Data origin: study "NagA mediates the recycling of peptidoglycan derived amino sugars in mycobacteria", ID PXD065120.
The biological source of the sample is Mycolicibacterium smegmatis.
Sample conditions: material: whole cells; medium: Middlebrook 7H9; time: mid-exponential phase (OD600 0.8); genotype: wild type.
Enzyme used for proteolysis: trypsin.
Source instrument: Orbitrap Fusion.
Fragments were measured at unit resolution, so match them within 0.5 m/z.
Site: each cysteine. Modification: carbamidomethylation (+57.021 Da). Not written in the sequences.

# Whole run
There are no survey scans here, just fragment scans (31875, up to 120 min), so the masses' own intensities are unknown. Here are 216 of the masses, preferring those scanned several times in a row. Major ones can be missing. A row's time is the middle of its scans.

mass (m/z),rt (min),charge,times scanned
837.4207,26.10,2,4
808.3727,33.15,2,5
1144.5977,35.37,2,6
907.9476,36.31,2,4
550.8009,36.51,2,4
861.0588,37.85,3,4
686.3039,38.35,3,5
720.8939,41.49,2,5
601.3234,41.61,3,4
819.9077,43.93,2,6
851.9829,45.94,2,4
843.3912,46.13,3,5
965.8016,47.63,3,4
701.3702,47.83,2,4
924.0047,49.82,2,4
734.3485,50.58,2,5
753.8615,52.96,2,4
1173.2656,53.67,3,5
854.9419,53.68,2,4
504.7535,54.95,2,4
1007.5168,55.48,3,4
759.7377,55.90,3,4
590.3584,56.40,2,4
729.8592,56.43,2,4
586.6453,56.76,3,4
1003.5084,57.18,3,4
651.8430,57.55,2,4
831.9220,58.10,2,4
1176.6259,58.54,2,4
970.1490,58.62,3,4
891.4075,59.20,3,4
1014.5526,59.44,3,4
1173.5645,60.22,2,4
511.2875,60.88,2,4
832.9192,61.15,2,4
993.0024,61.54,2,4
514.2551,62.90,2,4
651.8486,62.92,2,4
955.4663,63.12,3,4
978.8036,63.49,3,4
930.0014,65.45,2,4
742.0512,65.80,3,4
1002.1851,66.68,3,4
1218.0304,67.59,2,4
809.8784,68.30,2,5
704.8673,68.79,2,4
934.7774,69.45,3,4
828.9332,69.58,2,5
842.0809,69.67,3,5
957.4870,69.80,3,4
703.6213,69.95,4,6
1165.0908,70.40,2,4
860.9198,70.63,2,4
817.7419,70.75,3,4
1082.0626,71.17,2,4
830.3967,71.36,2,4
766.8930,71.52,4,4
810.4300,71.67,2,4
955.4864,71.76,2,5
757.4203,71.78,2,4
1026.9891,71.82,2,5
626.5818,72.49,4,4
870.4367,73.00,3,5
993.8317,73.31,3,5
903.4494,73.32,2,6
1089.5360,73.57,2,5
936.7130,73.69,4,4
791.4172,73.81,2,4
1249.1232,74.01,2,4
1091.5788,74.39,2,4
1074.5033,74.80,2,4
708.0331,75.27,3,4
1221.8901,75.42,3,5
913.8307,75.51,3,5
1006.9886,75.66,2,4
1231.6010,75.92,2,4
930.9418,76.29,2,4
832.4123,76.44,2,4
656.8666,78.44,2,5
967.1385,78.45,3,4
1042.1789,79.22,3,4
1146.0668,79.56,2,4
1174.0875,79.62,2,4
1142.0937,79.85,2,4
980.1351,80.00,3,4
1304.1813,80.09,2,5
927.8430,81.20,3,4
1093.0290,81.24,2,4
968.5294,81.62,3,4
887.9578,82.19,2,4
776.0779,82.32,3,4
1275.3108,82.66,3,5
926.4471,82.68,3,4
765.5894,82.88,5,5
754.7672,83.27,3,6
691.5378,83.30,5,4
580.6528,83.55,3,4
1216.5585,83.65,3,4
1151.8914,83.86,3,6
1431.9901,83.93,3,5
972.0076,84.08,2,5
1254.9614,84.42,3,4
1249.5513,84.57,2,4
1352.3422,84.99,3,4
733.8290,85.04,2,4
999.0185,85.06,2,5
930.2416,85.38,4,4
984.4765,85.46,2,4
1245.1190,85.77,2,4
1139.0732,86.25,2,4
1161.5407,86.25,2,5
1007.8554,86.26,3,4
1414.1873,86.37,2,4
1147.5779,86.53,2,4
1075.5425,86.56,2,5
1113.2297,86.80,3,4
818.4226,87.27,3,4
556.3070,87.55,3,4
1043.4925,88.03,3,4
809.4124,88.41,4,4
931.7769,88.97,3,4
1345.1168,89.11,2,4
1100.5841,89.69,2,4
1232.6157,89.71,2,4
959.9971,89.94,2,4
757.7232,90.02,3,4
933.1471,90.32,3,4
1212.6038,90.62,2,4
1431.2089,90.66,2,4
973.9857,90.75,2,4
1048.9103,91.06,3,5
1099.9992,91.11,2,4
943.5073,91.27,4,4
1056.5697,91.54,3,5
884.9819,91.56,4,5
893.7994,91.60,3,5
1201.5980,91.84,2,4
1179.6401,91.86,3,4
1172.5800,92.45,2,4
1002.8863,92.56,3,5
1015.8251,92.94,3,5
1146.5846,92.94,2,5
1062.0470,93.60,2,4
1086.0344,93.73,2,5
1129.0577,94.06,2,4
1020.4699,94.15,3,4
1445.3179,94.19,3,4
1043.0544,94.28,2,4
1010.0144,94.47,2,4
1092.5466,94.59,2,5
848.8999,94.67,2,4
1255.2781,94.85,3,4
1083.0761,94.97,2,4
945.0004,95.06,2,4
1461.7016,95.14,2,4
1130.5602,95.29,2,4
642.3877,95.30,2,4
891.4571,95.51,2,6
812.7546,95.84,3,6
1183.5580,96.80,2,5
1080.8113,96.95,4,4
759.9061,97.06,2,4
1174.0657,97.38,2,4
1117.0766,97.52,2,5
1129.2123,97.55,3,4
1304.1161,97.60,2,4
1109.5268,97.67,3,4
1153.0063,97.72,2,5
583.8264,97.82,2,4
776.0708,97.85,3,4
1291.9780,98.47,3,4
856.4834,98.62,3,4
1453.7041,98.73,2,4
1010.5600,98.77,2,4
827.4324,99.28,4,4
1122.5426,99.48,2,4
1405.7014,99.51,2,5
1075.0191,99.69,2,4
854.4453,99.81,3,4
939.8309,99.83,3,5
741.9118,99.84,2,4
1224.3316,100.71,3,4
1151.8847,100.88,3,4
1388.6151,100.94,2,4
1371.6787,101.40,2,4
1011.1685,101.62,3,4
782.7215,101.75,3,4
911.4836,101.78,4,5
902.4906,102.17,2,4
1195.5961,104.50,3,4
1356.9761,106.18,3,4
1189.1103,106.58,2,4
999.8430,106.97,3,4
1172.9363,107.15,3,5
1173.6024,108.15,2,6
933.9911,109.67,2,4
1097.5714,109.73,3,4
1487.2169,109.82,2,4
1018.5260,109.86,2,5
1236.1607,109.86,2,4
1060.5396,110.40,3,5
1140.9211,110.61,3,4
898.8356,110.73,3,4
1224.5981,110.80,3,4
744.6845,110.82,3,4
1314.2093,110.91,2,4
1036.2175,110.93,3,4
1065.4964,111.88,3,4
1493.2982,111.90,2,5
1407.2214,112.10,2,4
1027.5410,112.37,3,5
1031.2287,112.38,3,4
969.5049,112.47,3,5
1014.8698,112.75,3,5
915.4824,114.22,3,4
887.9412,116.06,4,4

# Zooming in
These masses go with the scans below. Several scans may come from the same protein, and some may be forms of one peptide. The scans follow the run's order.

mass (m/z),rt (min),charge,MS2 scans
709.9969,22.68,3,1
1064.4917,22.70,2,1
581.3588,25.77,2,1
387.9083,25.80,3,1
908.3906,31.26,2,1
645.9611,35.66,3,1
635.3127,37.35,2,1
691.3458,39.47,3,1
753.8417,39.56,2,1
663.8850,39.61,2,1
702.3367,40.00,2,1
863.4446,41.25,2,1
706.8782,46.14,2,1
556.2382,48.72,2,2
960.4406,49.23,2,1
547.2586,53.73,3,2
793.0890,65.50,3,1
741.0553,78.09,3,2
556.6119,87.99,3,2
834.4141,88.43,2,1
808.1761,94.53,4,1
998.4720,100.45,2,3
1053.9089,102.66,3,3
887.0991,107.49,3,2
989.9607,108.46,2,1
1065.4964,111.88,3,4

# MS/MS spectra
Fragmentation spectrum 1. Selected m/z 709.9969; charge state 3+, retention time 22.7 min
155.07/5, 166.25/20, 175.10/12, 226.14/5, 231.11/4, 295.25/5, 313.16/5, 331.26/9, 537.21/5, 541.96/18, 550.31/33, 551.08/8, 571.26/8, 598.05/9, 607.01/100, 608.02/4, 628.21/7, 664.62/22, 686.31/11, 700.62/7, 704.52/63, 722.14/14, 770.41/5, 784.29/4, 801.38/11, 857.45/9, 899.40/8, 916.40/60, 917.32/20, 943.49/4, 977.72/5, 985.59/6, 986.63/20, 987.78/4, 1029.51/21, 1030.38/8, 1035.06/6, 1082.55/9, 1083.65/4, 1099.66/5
Proposed sequence: RGGGGGEDDDLPGASAAGQERR - 99%
Protein: Prokaryotic ubiquitin-like protein Pup (pup, A0QZ48)
What each peak is: {"y12²⁺": 607.01, "b10": 916.40, "y11²⁺": 550.31, "y13²⁺": 664.62, "b11": 1029.51, "y2²⁺": 166.25, "b10+i": 917.32, "y21²⁺": 986.63, "y14²⁺": 722.14, "y1": 175.10, "b8": 686.31, "b9": 801.38, "y8-NH3": 857.45, "y12-H2O²⁺": 598.05, "y11-NH3": 1082.55, "y2": 331.26, "b7": 571.26, "b11+i": 1030.38, "y10-NH3": 985.59, "y2-H2O": 313.16, "y11": 1099.66, "y11-NH3+i": 1083.65, "b9-NH3": 784.29}

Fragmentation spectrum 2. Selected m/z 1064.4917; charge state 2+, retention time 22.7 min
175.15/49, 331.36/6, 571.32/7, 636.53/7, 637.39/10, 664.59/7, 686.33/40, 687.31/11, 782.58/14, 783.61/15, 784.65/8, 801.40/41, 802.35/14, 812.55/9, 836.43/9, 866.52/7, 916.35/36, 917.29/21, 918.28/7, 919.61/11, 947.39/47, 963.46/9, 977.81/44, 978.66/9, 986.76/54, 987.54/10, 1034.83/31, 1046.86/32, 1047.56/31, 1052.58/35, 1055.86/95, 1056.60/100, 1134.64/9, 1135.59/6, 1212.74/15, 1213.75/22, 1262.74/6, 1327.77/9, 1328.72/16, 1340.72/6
The same neutral mass as scan 1, in a different charge state and at about the same time. Shared peaks include scan 1's b8, b9, b10, y1, y2, y13²⁺ and y21²⁺.
Proposed sequence: RGGGGGEDDDLPGASAAGQERR - 90%
Protein: Prokaryotic ubiquitin-like protein Pup (pup, A0QZ48)
What each peak is: {"prec-H2O²⁺": 1055.86, "y21²⁺": 986.76, "y1": 175.15, "b21²⁺ or y21-H2O²⁺": 977.81, "b9": 801.40, "b8": 686.33, "b10": 916.35, "b10+i": 917.29, "y12": 1212.74, "b9+i": 802.35, "b8+i": 687.31, "y13": 1327.77, "y13²⁺": 664.59, "y2": 331.36}

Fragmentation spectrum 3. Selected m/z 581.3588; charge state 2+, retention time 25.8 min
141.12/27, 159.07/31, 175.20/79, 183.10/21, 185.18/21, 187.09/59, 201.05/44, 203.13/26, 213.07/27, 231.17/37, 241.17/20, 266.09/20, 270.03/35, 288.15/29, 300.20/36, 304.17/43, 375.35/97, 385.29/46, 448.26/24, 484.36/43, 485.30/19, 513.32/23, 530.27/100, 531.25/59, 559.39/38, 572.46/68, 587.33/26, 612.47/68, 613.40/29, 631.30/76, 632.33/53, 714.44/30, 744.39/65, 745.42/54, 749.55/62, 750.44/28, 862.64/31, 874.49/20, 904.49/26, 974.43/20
Proposed sequence: EAVLHKVPLR - 99%
Protein: UspA domain protein (MSMEI_3854, I7G3Z3)
What each peak is: {"y6²⁺": 375.35, "y1": 175.20, "y5": 612.47, "prec-H2O²⁺": 572.46, "y6": 749.55, "y3": 385.29, "b2": 201.05, "y4": 484.36, "b3": 300.20, "y7": 862.64, "y2": 288.15, "y5+i": 613.40, "y6+i": 750.44, "b2-H2O": 183.10, "b8": 874.49}

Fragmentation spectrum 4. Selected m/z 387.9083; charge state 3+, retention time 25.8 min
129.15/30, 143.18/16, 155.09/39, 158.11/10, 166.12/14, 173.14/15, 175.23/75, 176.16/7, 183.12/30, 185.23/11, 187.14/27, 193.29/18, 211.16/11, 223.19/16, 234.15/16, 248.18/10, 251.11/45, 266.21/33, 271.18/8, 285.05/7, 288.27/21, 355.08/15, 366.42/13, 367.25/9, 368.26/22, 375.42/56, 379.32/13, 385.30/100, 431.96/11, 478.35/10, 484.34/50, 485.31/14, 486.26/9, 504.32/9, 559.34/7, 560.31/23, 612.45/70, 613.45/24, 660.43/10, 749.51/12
Same neutral mass as scan 3, in a different charge state and at about the same time. Shared peaks include that scan's y1, y2, y3, y4, y5, y6 and y6²⁺.
Proposed sequence: EAVLHKVPLR - 99%
Protein: UspA domain protein (MSMEI_3854, I7G3Z3)
What each peak is: {"y3": 385.30, "y1": 175.23, "y5": 612.45, "y6²⁺": 375.42, "y4": 484.34, "b2-H2O": 183.12, "y5+i": 613.45, "y3-NH3": 368.26, "y2": 288.27, "y3²⁺": 193.29, "a2": 173.14, "y4+i": 485.31, "y6": 749.51, "y7²⁺": 431.96, "y1-NH3": 158.11, "b6-H2O": 660.43, "y2-NH3": 271.18}

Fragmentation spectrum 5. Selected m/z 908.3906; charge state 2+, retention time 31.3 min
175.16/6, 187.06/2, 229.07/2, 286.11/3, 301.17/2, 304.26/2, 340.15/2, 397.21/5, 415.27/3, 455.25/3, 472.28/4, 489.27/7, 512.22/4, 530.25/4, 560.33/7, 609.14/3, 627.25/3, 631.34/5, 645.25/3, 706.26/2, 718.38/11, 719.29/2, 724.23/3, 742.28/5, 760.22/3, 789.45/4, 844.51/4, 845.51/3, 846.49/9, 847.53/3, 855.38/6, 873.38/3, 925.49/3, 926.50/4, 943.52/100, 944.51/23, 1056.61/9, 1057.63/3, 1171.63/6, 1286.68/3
Proposed sequence: GGGGGEDDDLPGASAAGQER - 99%
Protein: Prokaryotic ubiquitin-like protein Pup (pup, A0QZ48)
What each peak is: {"y10": 943.52, "y10+i": 944.51, "y7": 718.38, "y9": 846.49, "y11": 1056.61, "y5": 560.33, "y4": 489.27, "y1": 175.16, "b10-H2O": 855.38, "y12": 1171.63, "b6-H2O": 397.21, "y6": 631.34, "b9-H2O": 742.28, "y10-NH3": 926.50, "y8": 789.45, "b7-H2O": 512.22, "b7": 530.25, "b8": 645.25, "y13": 1286.68, "b8-H2O": 627.25, "b9": 760.22, "y10-H2O": 925.49, "b10": 873.38, "y9+i": 847.53, "y11+i": 1057.63, "b4": 229.07, "y7+i": 719.29, "y2": 304.26}

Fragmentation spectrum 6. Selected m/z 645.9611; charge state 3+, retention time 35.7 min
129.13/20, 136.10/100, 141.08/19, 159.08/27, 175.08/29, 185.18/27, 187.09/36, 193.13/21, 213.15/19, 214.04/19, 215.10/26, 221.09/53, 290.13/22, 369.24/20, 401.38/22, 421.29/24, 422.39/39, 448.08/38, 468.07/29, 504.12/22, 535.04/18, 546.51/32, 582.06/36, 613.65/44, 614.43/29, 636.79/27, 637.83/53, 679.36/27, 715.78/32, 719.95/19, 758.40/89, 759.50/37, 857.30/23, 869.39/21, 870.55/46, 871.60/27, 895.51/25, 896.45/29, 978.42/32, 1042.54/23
Proposed sequence: YGEGTAMAIM[Oxidation]HPDNSVAR - 95%
Protein: PapA3 (papA3, Q2M5K5)
What each peak is: {"imm Y": 136.10, "y7": 758.40, "b2": 221.09, "y11²⁺": 613.65, "b9²⁺": 448.08, "y7+i": 759.50, "y5": 546.51, "y1": 175.08, "y12²⁺": 679.36, "y8": 895.51, "y9": 1042.54, "a2": 193.13}

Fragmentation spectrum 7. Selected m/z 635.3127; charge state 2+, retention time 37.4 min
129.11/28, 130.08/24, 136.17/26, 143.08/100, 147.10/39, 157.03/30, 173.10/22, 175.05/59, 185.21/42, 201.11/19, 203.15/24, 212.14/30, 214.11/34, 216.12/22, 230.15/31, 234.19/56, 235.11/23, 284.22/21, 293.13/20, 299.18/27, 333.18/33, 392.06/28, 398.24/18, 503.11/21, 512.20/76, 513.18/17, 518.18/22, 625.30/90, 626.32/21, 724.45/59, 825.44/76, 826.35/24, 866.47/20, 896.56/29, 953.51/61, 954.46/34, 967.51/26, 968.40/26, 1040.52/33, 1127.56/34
Proposed sequence: RSPGDPSPATER - 70%; alternatively something unlisted - 30%
Protein: Aliphatic sulfonates import ATP-binding protein ssuB (MSMEI_3762, I7FFK2), if the peptide is right
What each peak is: {"y1": 175.05, "y1-H2O": 157.03, "a1": 129.11, "a2": 216.12, "b4": 398.24}

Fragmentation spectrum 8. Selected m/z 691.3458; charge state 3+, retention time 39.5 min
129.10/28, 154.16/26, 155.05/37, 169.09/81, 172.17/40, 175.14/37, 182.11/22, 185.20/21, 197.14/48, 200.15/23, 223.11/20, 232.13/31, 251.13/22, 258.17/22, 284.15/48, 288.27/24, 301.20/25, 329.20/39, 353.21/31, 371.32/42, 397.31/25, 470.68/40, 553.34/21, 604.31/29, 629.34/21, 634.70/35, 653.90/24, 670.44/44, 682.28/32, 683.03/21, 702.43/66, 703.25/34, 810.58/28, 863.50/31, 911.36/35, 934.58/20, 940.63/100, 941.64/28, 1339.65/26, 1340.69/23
Proposed sequence: QAPVSSVPVSYM[Oxidation]QEQHLR - 99%
Protein: PapA3 (papA3, Q2M5K5)
What each peak is: {"b17-H2O²⁺": 940.63, "y11²⁺": 702.43, "a2": 172.17, "y1": 175.14, "y5": 682.28, "y9²⁺": 604.31, "y6": 810.58, "y2": 288.27, "y10²⁺": 653.90, "b2": 200.15, "b2-H2O": 182.11, "y4": 553.34, "b10-H2O": 934.58}

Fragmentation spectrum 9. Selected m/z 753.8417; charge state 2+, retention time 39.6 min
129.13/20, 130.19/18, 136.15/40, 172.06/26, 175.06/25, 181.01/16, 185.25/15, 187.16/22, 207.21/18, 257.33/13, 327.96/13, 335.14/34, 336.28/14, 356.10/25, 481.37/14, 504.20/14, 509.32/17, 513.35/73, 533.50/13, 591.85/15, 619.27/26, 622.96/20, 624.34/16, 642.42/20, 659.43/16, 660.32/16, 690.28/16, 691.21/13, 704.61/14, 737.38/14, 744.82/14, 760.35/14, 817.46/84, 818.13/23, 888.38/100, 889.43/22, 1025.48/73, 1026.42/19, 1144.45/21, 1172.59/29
Proposed sequence: NGYFHAGTYSSFR - 99%
Protein: Malto-oligosyltrehalose trehalohydrolase (treZ, I7G8P5)
What each peak is: {"y8": 888.38, "y7": 817.46, "y9²⁺": 513.35, "y9": 1025.48, "imm Y": 136.15, "b3": 335.14, "y10": 1172.59, "b2": 172.06, "b5": 619.27, "y1": 175.06, "y8+i": 889.43, "y9+i": 1026.42, "b6": 690.28, "y5 or y11-H2O²⁺": 659.43, "prec-H2O²⁺": 744.82, "y6": 760.35, "y9-H2O²⁺": 504.20}

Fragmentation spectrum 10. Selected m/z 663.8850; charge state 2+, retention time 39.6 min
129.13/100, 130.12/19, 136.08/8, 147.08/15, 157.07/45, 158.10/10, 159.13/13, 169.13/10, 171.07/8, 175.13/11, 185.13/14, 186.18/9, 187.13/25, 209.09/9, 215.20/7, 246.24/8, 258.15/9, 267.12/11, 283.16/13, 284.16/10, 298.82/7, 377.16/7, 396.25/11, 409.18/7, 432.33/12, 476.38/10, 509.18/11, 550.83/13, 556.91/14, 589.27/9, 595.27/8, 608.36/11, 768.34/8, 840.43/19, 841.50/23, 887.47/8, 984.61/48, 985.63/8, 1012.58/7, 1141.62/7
Proposed sequence: DVKPANILVTEK - 99%
Protein: non-specific serine/threonine protein kinase (MSMEI_5361, I7G7W9)
What each peak is: {"y1-H2O": 129.13, "y9": 984.61, "a2": 187.13, "y1": 147.08, "y10²⁺": 556.91, "b6-NH3": 608.36, "y4": 476.38, "y5": 589.27, "y2-H2O": 258.15, "y9+i": 985.63, "y8": 887.47, "y3": 377.16, "y7²⁺": 409.18, "b2": 215.20}

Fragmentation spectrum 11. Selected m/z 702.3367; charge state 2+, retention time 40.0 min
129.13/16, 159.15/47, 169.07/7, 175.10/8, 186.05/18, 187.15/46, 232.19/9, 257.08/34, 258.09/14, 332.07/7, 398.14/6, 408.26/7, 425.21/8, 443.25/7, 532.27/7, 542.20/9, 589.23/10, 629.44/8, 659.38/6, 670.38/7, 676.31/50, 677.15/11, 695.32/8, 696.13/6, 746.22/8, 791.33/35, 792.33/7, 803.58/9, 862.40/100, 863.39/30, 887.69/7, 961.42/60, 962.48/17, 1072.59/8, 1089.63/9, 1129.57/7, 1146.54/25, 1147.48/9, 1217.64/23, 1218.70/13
Proposed sequence: SVAGQVADSGNWGR - 99%
Protein: PapA3 (papA3, Q2M5K5)
What each peak is: {"y8": 862.40, "y9": 961.42, "y6": 676.31, "b2": 187.15, "y7": 791.33, "y8+i": 863.39, "y11": 1146.54, "y12": 1217.64, "y9+i": 962.48, "b3": 258.09, "y12+i": 1218.70, "y6+i": 677.15, "y5": 589.23, "y10": 1089.63, "b6": 542.20, "y2": 232.19, "y11+i": 1147.48, "y1": 175.10, "b5-H2O": 425.21, "y10-NH3": 1072.59, "y4": 532.27, "y11-NH3": 1129.57, "b5": 443.25, "b2-H2O": 169.07, "y7+i": 792.33}

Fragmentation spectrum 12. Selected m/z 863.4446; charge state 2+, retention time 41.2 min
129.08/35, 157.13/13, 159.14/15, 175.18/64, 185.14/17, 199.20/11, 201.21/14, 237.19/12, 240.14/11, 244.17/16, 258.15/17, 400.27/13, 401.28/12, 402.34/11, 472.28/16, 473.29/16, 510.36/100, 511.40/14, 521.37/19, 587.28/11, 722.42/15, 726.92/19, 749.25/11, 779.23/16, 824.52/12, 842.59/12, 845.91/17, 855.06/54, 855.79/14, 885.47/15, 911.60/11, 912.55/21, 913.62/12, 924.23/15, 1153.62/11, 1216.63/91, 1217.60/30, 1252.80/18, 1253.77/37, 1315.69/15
Proposed sequence: LAGWQERYPDVHVR - 99%
Protein: UspA domain protein (MSMEI_3854, I7G3Z3)
What each peak is: {"y4": 510.36, "b10": 1216.63, "y1": 175.18, "b10+i": 1217.60, "y8²⁺": 521.37, "b12²⁺": 726.92, "b2": 185.14, "imm W": 159.14, "y7": 885.47, "y6": 722.42, "b11": 1315.69, "y4+i": 511.40, "a4": 400.27, "a2 or y1-H2O": 157.13, "b7-NH3": 824.52, "y9-NH3": 1153.62}

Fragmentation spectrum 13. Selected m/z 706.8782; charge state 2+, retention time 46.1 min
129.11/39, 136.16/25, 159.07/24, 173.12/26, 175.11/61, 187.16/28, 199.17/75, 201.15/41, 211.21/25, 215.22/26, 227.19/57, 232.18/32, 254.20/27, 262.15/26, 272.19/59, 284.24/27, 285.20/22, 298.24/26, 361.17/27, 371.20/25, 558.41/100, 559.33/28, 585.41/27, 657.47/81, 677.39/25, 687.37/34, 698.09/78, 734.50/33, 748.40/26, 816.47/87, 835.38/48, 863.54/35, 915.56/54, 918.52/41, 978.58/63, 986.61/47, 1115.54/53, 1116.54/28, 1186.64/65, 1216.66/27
Proposed sequence: LLAEAVEQAQAGGR - 99%
Protein: Phenyloxazoline synthase MbtB (mbtB, I7G5F3)
What each peak is: {"y11²⁺": 558.41, "y8": 816.47, "prec-H2O²⁺": 698.09, "a2": 199.17, "y12": 1186.64, "y1": 175.11, "y3-NH3": 272.19, "b2": 227.19, "y9": 915.56, "y11": 1115.54, "y10": 986.61, "y7": 687.37, "y2": 232.18, "y6": 559.33, "y11+i": 1116.54, "y2-NH3": 215.22, "b3": 298.24}

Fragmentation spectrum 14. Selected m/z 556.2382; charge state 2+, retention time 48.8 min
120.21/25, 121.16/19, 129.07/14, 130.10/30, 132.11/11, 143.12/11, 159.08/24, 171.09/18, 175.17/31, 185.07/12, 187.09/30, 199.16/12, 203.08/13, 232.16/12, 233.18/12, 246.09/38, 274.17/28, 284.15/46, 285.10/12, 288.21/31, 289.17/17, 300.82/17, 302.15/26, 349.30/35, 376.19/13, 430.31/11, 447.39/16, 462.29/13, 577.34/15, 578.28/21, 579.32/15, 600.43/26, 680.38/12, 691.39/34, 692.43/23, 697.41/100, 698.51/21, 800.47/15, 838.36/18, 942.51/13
Proposed sequence: SWFEDAGDGK - 90%
Protein: PapA3 (papA3, Q2M5K5)
What each peak is: {"a2": 246.09, "y7": 691.39, "y1-NH3": 130.10, "y2-NH3": 187.09, "b2": 274.17, "y3-NH3": 302.15, "imm F": 120.21, "imm W": 159.08, "y8": 838.36, "y5": 447.39, "y1-H2O": 129.07, "y4": 376.19, "y5-NH3": 430.31}

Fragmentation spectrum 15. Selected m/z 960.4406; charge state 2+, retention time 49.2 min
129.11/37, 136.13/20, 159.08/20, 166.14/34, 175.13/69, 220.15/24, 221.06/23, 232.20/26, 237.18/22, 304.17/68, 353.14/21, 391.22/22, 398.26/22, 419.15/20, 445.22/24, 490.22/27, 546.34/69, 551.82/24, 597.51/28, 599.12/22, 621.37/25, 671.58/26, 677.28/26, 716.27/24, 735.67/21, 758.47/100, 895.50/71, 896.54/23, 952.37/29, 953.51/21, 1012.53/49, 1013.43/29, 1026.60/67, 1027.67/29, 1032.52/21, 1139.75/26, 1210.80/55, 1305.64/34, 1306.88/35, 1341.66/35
Compared with scan 6, this peptide measures about 15.99 Da lighter. Recurring here: that scan's y1, y5, y7 and y8. Shifted by that mass, divided by the ion's charge: scan 6's y9 to 1026.60, y12²⁺ to 671.58.
Proposed sequence: YGEGTAMAIMHPDNSVAR - 99%
Protein: PapA3 (papA3, Q2M5K5)
What each peak is: {"y7": 758.47, "y8": 895.50, "y1": 175.13, "y5": 546.34, "y9": 1026.60, "y11": 1210.80, "y12": 1341.66, "y9+i": 1027.67, "prec-NH3²⁺": 952.37, "b5-H2O": 490.22, "y10": 1139.75, "y12²⁺": 671.58, "y8+i": 896.54}

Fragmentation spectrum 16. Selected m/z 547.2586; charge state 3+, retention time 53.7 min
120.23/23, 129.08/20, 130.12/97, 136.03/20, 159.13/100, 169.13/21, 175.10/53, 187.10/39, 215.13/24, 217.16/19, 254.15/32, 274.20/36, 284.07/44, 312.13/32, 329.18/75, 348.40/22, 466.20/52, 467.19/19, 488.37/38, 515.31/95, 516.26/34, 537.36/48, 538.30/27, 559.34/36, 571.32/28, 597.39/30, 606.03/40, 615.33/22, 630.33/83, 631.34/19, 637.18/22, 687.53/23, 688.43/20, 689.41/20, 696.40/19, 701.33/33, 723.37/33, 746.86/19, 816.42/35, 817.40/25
Proposed sequence: PRPDAWTDADWPGR - 99%
Protein: Malto-oligosyltrehalose trehalohydrolase (treZ, I7G8P5)
What each peak is: {"imm W": 159.13, "y4": 515.31, "y5": 630.33, "y3": 329.18, "y1": 175.10, "b4": 466.20, "b5": 537.36, "y7": 816.42, "y4+i": 516.26, "y6": 701.33, "b6": 723.37, "b2": 254.15, "y2-NH3": 215.13, "y5+i": 631.34, "b4+i": 467.19}

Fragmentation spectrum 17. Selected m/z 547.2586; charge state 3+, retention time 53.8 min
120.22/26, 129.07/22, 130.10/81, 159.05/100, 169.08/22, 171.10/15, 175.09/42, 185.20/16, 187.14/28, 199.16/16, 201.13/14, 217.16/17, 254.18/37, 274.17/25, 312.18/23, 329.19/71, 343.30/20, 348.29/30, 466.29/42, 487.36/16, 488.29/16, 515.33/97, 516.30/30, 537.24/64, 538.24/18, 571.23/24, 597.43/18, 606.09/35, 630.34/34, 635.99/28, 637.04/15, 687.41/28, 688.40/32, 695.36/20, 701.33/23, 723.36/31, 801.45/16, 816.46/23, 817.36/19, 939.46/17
Same precursor as scan 16 and at about the same time. Recurring here: that scan's b5, b6, y1, y3, y4, y5, y6 and y7.
Proposed sequence: PRPDAWTDADWPGR - 99%
Protein: Malto-oligosyltrehalose trehalohydrolase (treZ, I7G8P5)
What each peak is: {"imm W": 159.05, "y4": 515.33, "y3": 329.19, "b5": 537.24, "y1": 175.09, "b4": 466.29, "b2": 254.18, "y5": 630.34, "b6": 723.36, "y4+i": 516.30, "y6": 701.33, "y3-NH3": 312.18, "y7": 816.46, "a6": 695.36, "b5+i": 538.24, "b8": 939.46}

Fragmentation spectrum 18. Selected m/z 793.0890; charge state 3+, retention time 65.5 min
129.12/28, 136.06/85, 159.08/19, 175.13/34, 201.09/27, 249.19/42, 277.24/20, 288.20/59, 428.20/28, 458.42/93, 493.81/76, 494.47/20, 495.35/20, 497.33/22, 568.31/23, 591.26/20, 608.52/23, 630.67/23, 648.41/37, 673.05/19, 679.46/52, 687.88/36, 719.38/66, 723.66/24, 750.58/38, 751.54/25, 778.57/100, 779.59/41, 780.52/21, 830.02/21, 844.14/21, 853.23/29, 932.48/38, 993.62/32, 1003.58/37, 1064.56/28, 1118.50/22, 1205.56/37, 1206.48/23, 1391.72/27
Proposed sequence: RGAPLLAVHAWSDANVAGYPGVR - 99%
Protein: UspA domain protein (MSMEI_3854, I7G3Z3)
What each peak is: {"b8": 778.57, "b9²⁺": 458.42, "imm Y": 136.06, "b10²⁺": 493.81, "y7": 719.38, "b7": 679.46, "b8+i": 779.59, "y9": 932.48, "y12": 1205.56, "y6": 648.41, "y10": 1003.58, "b13²⁺": 687.88, "y1": 175.13, "y4": 428.20, "a1": 129.12, "y13": 1391.72, "b14²⁺": 723.66, "b6": 608.52, "b12²⁺": 630.67, "y12+i": 1206.48, "y11": 1118.50, "b16²⁺": 830.02, "y5": 591.26, "imm W": 159.08}

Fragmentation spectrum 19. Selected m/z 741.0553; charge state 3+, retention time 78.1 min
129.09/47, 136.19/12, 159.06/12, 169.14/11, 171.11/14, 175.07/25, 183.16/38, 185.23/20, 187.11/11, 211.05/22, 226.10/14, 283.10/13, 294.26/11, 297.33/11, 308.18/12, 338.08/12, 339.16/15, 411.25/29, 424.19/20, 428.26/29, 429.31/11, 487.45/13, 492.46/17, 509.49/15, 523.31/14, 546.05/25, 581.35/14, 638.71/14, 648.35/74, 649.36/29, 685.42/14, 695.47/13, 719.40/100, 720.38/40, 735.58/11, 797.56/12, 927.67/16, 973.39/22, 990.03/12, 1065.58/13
Relative to scan 18, this peptide measures about 156.10 Da lighter. Shared peaks include scan 18's y1, y4, y6 and y7. Moved by the same mass: that scan's b7 to 523.31 (b6 here).
Proposed sequence: GAPLLAVHAWSDANVAGYPGVR - 90%
Protein: UspA domain protein (MSMEI_3854, I7G3Z3)
What each peak is: {"y7": 719.40, "y6": 648.35, "b2": 129.09, "y7+i": 720.38, "y6+i": 649.36, "y4-NH3": 411.25, "y4": 428.26, "y1": 175.07, "b4": 339.16, "b3": 226.10, "b6": 523.31, "imm W": 159.06, "imm Y": 136.19, "y4+i": 429.31}

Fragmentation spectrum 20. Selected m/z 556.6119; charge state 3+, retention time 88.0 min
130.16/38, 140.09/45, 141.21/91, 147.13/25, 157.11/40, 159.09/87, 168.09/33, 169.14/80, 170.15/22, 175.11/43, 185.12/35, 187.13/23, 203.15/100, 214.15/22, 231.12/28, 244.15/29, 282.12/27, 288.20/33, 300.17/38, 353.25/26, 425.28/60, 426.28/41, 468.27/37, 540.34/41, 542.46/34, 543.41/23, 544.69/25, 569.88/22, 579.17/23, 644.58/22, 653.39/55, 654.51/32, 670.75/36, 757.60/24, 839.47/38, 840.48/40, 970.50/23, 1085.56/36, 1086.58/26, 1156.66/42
Proposed sequence: TEPALADMWLDHLR - 99%
Protein: Malto-oligosyltrehalose trehalohydrolase (treZ, I7G8P5)
What each peak is: {"a2": 203.15, "imm W": 159.09, "y3": 425.28, "y5": 653.39, "y1": 175.11, "y9": 1156.66, "y4": 540.34, "y1-H2O": 157.11, "a3": 300.17, "y6": 839.47, "y11²⁺": 670.75, "y8": 1085.56, "y2": 288.20, "b2": 231.12, "y8+i": 1086.58, "y9²⁺": 579.17, "y7": 970.50, "y9-H2O²⁺": 569.88}

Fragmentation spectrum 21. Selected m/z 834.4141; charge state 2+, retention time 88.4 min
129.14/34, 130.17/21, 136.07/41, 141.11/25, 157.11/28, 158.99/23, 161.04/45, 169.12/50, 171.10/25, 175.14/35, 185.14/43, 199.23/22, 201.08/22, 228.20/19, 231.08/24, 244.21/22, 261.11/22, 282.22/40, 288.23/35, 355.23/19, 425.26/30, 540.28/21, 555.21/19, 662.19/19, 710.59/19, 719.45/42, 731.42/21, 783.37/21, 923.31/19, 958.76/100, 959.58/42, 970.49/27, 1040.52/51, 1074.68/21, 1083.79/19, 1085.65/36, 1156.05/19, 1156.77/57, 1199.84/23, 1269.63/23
Same neutral mass as scan 20, in a different charge state and at about the same time. Recurring here: scan 20's b2, y1, y2, y3, y4, y7 and y8.
Proposed sequence: TEPALADMWLDHLR - 99%
Protein: Malto-oligosyltrehalose trehalohydrolase (treZ, I7G8P5)
What each peak is: {"y12²⁺": 719.45, "y8": 1085.65, "y1": 175.14, "y2": 288.23, "y3": 425.26, "y1-H2O": 157.11, "y7": 970.49, "b2": 231.08, "imm W": 158.99, "y10": 1269.63, "y4": 540.28, "y12-H2O²⁺": 710.59}

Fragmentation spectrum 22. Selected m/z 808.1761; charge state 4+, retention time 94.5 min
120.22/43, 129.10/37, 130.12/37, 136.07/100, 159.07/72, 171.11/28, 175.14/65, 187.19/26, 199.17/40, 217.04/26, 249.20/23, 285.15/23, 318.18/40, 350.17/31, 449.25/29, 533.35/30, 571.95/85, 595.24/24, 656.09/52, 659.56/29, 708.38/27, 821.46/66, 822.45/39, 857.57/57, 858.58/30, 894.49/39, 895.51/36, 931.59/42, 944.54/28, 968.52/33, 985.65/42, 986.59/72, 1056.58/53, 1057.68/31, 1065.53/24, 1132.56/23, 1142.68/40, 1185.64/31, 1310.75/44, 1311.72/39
Proposed sequence: IVHVMQWPPGSATWSEIPAPTTLADQLKR - 90%
Protein: UspA domain protein (MSMEI_3854, I7G3Z3)
What each peak is: {"y10²⁺": 571.95, "imm W": 159.07, "y1": 175.14, "y12²⁺": 656.09, "y12": 1310.75, "y10": 1142.68, "y12+i": 1311.72, "b7": 894.49, "b3": 350.17, "y5": 659.56, "b4": 449.25, "y8": 944.54, "b6": 708.38, "y2-H2O": 285.15}

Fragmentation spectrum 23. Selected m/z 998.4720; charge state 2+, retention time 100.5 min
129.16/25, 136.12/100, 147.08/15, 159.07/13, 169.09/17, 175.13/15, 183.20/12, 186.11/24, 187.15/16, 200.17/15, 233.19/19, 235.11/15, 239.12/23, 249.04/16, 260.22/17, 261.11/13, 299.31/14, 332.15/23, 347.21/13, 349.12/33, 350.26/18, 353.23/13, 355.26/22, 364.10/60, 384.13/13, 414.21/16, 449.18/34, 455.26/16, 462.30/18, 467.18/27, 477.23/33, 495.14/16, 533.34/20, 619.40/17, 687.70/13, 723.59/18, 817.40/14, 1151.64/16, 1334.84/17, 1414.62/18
Proposed sequence: QGYYADFGSMETLATTLK - 90%
Protein: Malto-oligosyltrehalose trehalohydrolase (treZ, I7G8P5)
What each peak is: {"imm Y": 136.12, "b3": 349.12, "y1-H2O": 129.16, "b2": 186.11, "b3-NH3": 332.15, "y5": 533.34, "y4": 462.30, "b2-NH3": 169.09, "y2": 260.22, "b4-NH3": 495.14, "y11": 1151.64, "y1": 147.08, "a7": 817.40}

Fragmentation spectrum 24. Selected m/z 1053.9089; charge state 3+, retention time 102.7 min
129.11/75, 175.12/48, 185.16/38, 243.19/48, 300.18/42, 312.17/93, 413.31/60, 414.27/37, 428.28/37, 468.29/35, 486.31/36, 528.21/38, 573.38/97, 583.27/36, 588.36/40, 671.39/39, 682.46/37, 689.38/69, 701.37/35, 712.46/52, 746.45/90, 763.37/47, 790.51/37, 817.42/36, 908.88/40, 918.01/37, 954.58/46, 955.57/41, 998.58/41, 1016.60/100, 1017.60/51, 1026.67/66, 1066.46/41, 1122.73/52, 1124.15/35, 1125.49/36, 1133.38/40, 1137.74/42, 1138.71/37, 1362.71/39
Proposed sequence: LAEELGRPLSLIAESDLNDPRLITPRDR - 85%; alternatively GNKIDALLATLGGQTALNTAVALHENGVLER - 10%
More than one peptide fits the precursor and some of the fragments.
Protein: Malto-oligosyltrehalose trehalohydrolase (treZ, I7G8P5)
What each peak is for the leading candidate: {"y27³⁺": 1016.60, "y8": 1026.67, "y1": 175.12, "b10": 1066.46, "b2": 185.16, "b13²⁺": 682.46, "b15²⁺": 790.51}

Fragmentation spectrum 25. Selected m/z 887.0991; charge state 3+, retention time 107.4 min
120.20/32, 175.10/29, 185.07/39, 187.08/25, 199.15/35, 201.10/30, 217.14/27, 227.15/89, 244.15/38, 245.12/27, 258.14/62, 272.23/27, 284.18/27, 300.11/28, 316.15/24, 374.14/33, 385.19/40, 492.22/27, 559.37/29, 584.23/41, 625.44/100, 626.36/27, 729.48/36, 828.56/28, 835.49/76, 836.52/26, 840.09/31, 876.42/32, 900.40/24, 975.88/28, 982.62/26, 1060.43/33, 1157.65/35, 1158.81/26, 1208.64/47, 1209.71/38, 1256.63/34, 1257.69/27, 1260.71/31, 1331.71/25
Proposed sequence: AWIEFAEDNNGGFPEFPLPLGNPK - 90%
Protein: PapA3 (papA3, Q2M5K5)
What each peak is: {"y6": 625.44, "y2-NH3": 227.15, "y8": 835.49, "b2": 258.14, "y11": 1208.64, "y11+i": 1209.71, "y2": 244.15, "imm F": 120.20, "y9²⁺": 492.22, "y6+i": 626.36, "y8+i": 836.52, "y9": 982.62}

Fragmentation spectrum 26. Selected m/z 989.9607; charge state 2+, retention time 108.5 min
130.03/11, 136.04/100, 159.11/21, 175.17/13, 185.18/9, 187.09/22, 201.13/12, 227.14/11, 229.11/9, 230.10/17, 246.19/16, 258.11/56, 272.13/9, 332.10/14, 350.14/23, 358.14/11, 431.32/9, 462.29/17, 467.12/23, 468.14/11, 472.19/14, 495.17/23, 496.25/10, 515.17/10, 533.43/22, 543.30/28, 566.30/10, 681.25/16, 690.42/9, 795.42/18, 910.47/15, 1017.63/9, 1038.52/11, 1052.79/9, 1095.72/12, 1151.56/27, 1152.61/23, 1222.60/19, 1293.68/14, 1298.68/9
Compared with scan 23, the neutral mass is about 17.02 Da lighter. Shared peaks include that scan's y4, y5 and y11. Moved by the same mass: scan 23's b3 to 332.10.
Proposed sequence: [Gln->pyro-Glu]-QGYYADFGSMETLATTLK - 90%
Protein: Malto-oligosyltrehalose trehalohydrolase (treZ, I7G8P5)
What each peak is: {"imm Y": 136.04, "y11": 1151.56, "a4": 467.12, "b4": 495.17, "y11+i": 1152.61, "y5": 533.43, "y4": 462.29, "b6": 681.25, "b3": 332.10, "y1-NH3": 130.03, "b4+i": 496.25, "b5": 566.30, "y12": 1298.68}

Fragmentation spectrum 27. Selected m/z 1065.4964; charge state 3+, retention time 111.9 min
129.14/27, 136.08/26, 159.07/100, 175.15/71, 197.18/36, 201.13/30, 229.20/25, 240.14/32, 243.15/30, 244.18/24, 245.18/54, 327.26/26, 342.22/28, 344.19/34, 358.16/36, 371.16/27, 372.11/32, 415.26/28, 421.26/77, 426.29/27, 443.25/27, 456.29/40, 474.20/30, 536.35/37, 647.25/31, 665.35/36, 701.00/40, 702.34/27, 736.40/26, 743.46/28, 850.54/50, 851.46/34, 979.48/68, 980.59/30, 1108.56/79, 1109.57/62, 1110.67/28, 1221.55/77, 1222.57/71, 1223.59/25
Proposed sequence: EKLTEETDDLLDEIDDVLEENAEDFVR - 90%
Protein: Prokaryotic ubiquitin-like protein Pup (pup, A0QZ48)
What each peak is: {"y9": 1108.56, "y10": 1221.55, "y3": 421.26, "y10+i": 1222.57, "y1": 175.15, "y8": 979.48, "y9+i": 1109.57, "y7": 850.54, "y4": 536.35, "y5": 665.35, "y7+i": 851.46, "b2-H2O": 240.14, "b8²⁺": 474.20, "y8+i": 980.59, "b3": 371.16, "y6": 736.40}

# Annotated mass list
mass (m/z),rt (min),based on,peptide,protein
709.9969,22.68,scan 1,RGGGGGEDDDLPGASAAGQERR,pup
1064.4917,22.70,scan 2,RGGGGGEDDDLPGASAAGQERR,pup
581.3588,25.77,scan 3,EAVLHKVPLR,UspA domain protein (I7G3Z3)
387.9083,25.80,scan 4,EAVLHKVPLR,UspA domain protein (I7G3Z3)
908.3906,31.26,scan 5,GGGGGEDDDLPGASAAGQER,pup
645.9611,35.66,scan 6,YGEGTAMAIM[Oxidation]HPDNSVAR,papA3
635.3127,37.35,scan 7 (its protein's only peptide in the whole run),RSPGDPSPATER (uncertain),"Aliphatic sulfonates import ATP-binding protein ssuB (I7FFK2), if the peptide is right (rests on one peptide)"
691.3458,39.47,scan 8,QAPVSSVPVSYM[Oxidation]QEQHLR,papA3
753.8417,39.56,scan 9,NGYFHAGTYSSFR,treZ
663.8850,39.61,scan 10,DVKPANILVTEK,non-specific serine/threonine protein kinase (I7G7W9)
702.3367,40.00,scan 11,SVAGQVADSGNWGR,papA3
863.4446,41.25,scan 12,LAGWQERYPDVHVR,UspA domain protein (I7G3Z3)
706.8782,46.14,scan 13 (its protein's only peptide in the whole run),LLAEAVEQAQAGGR,mbtB (rests on one peptide)
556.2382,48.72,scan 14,SWFEDAGDGK,papA3
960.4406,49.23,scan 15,YGEGTAMAIMHPDNSVAR,papA3
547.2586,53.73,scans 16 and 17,PRPDAWTDADWPGR,treZ
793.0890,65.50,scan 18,RGAPLLAVHAWSDANVAGYPGVR,UspA domain protein (I7G3Z3)
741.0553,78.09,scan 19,GAPLLAVHAWSDANVAGYPGVR,UspA domain protein (I7G3Z3)
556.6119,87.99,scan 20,TEPALADMWLDHLR,treZ
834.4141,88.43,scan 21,TEPALADMWLDHLR,treZ
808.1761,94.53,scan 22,IVHVMQWPPGSATWSEIPAPTTLADQLKR,UspA domain protein (I7G3Z3)
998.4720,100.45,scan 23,QGYYADFGSMETLATTLK,treZ
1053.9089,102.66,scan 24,LAEELGRPLSLIAESDLNDPRLITPRDR,treZ
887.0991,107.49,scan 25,AWIEFAEDNNGGFPEFPLPLGNPK,papA3
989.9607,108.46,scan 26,[Gln->pyro-Glu]-QGYYADFGSMETLATTLK,treZ
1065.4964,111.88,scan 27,EKLTEETDDLLDEIDDVLEENAEDFVR,pup

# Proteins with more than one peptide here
- Scans 1, 2, 5 and 27: 3 peptides of Prokaryotic ubiquitin-like protein Pup (pup, A0QZ48). These scans cover residues 8-56 of its 64 residues.
- Scans 3, 4, 12, 18, 19 and 22: 5 peptides of UspA domain protein (MSMEI_3854, I7G3Z3). These scans cover residues 30-68, 188-210 and 226-239 of its 296 residues.
- Scans 6, 8, 11, 14, 15 and 25: 5 peptides of PapA3 (papA3, Q2M5K5). These scans cover residues 100-117, 164-173, 295-318, 493-510 and 522-535 of its 537 residues.
- Scans 9, 16, 17, 20, 21, 23, 24 and 26: 5 peptides of Malto-oligosyltrehalose trehalohydrolase (treZ, I7G8P5). These scans cover residues 77-90, 268-295, 321-351 and 498-511 of its 583 residues.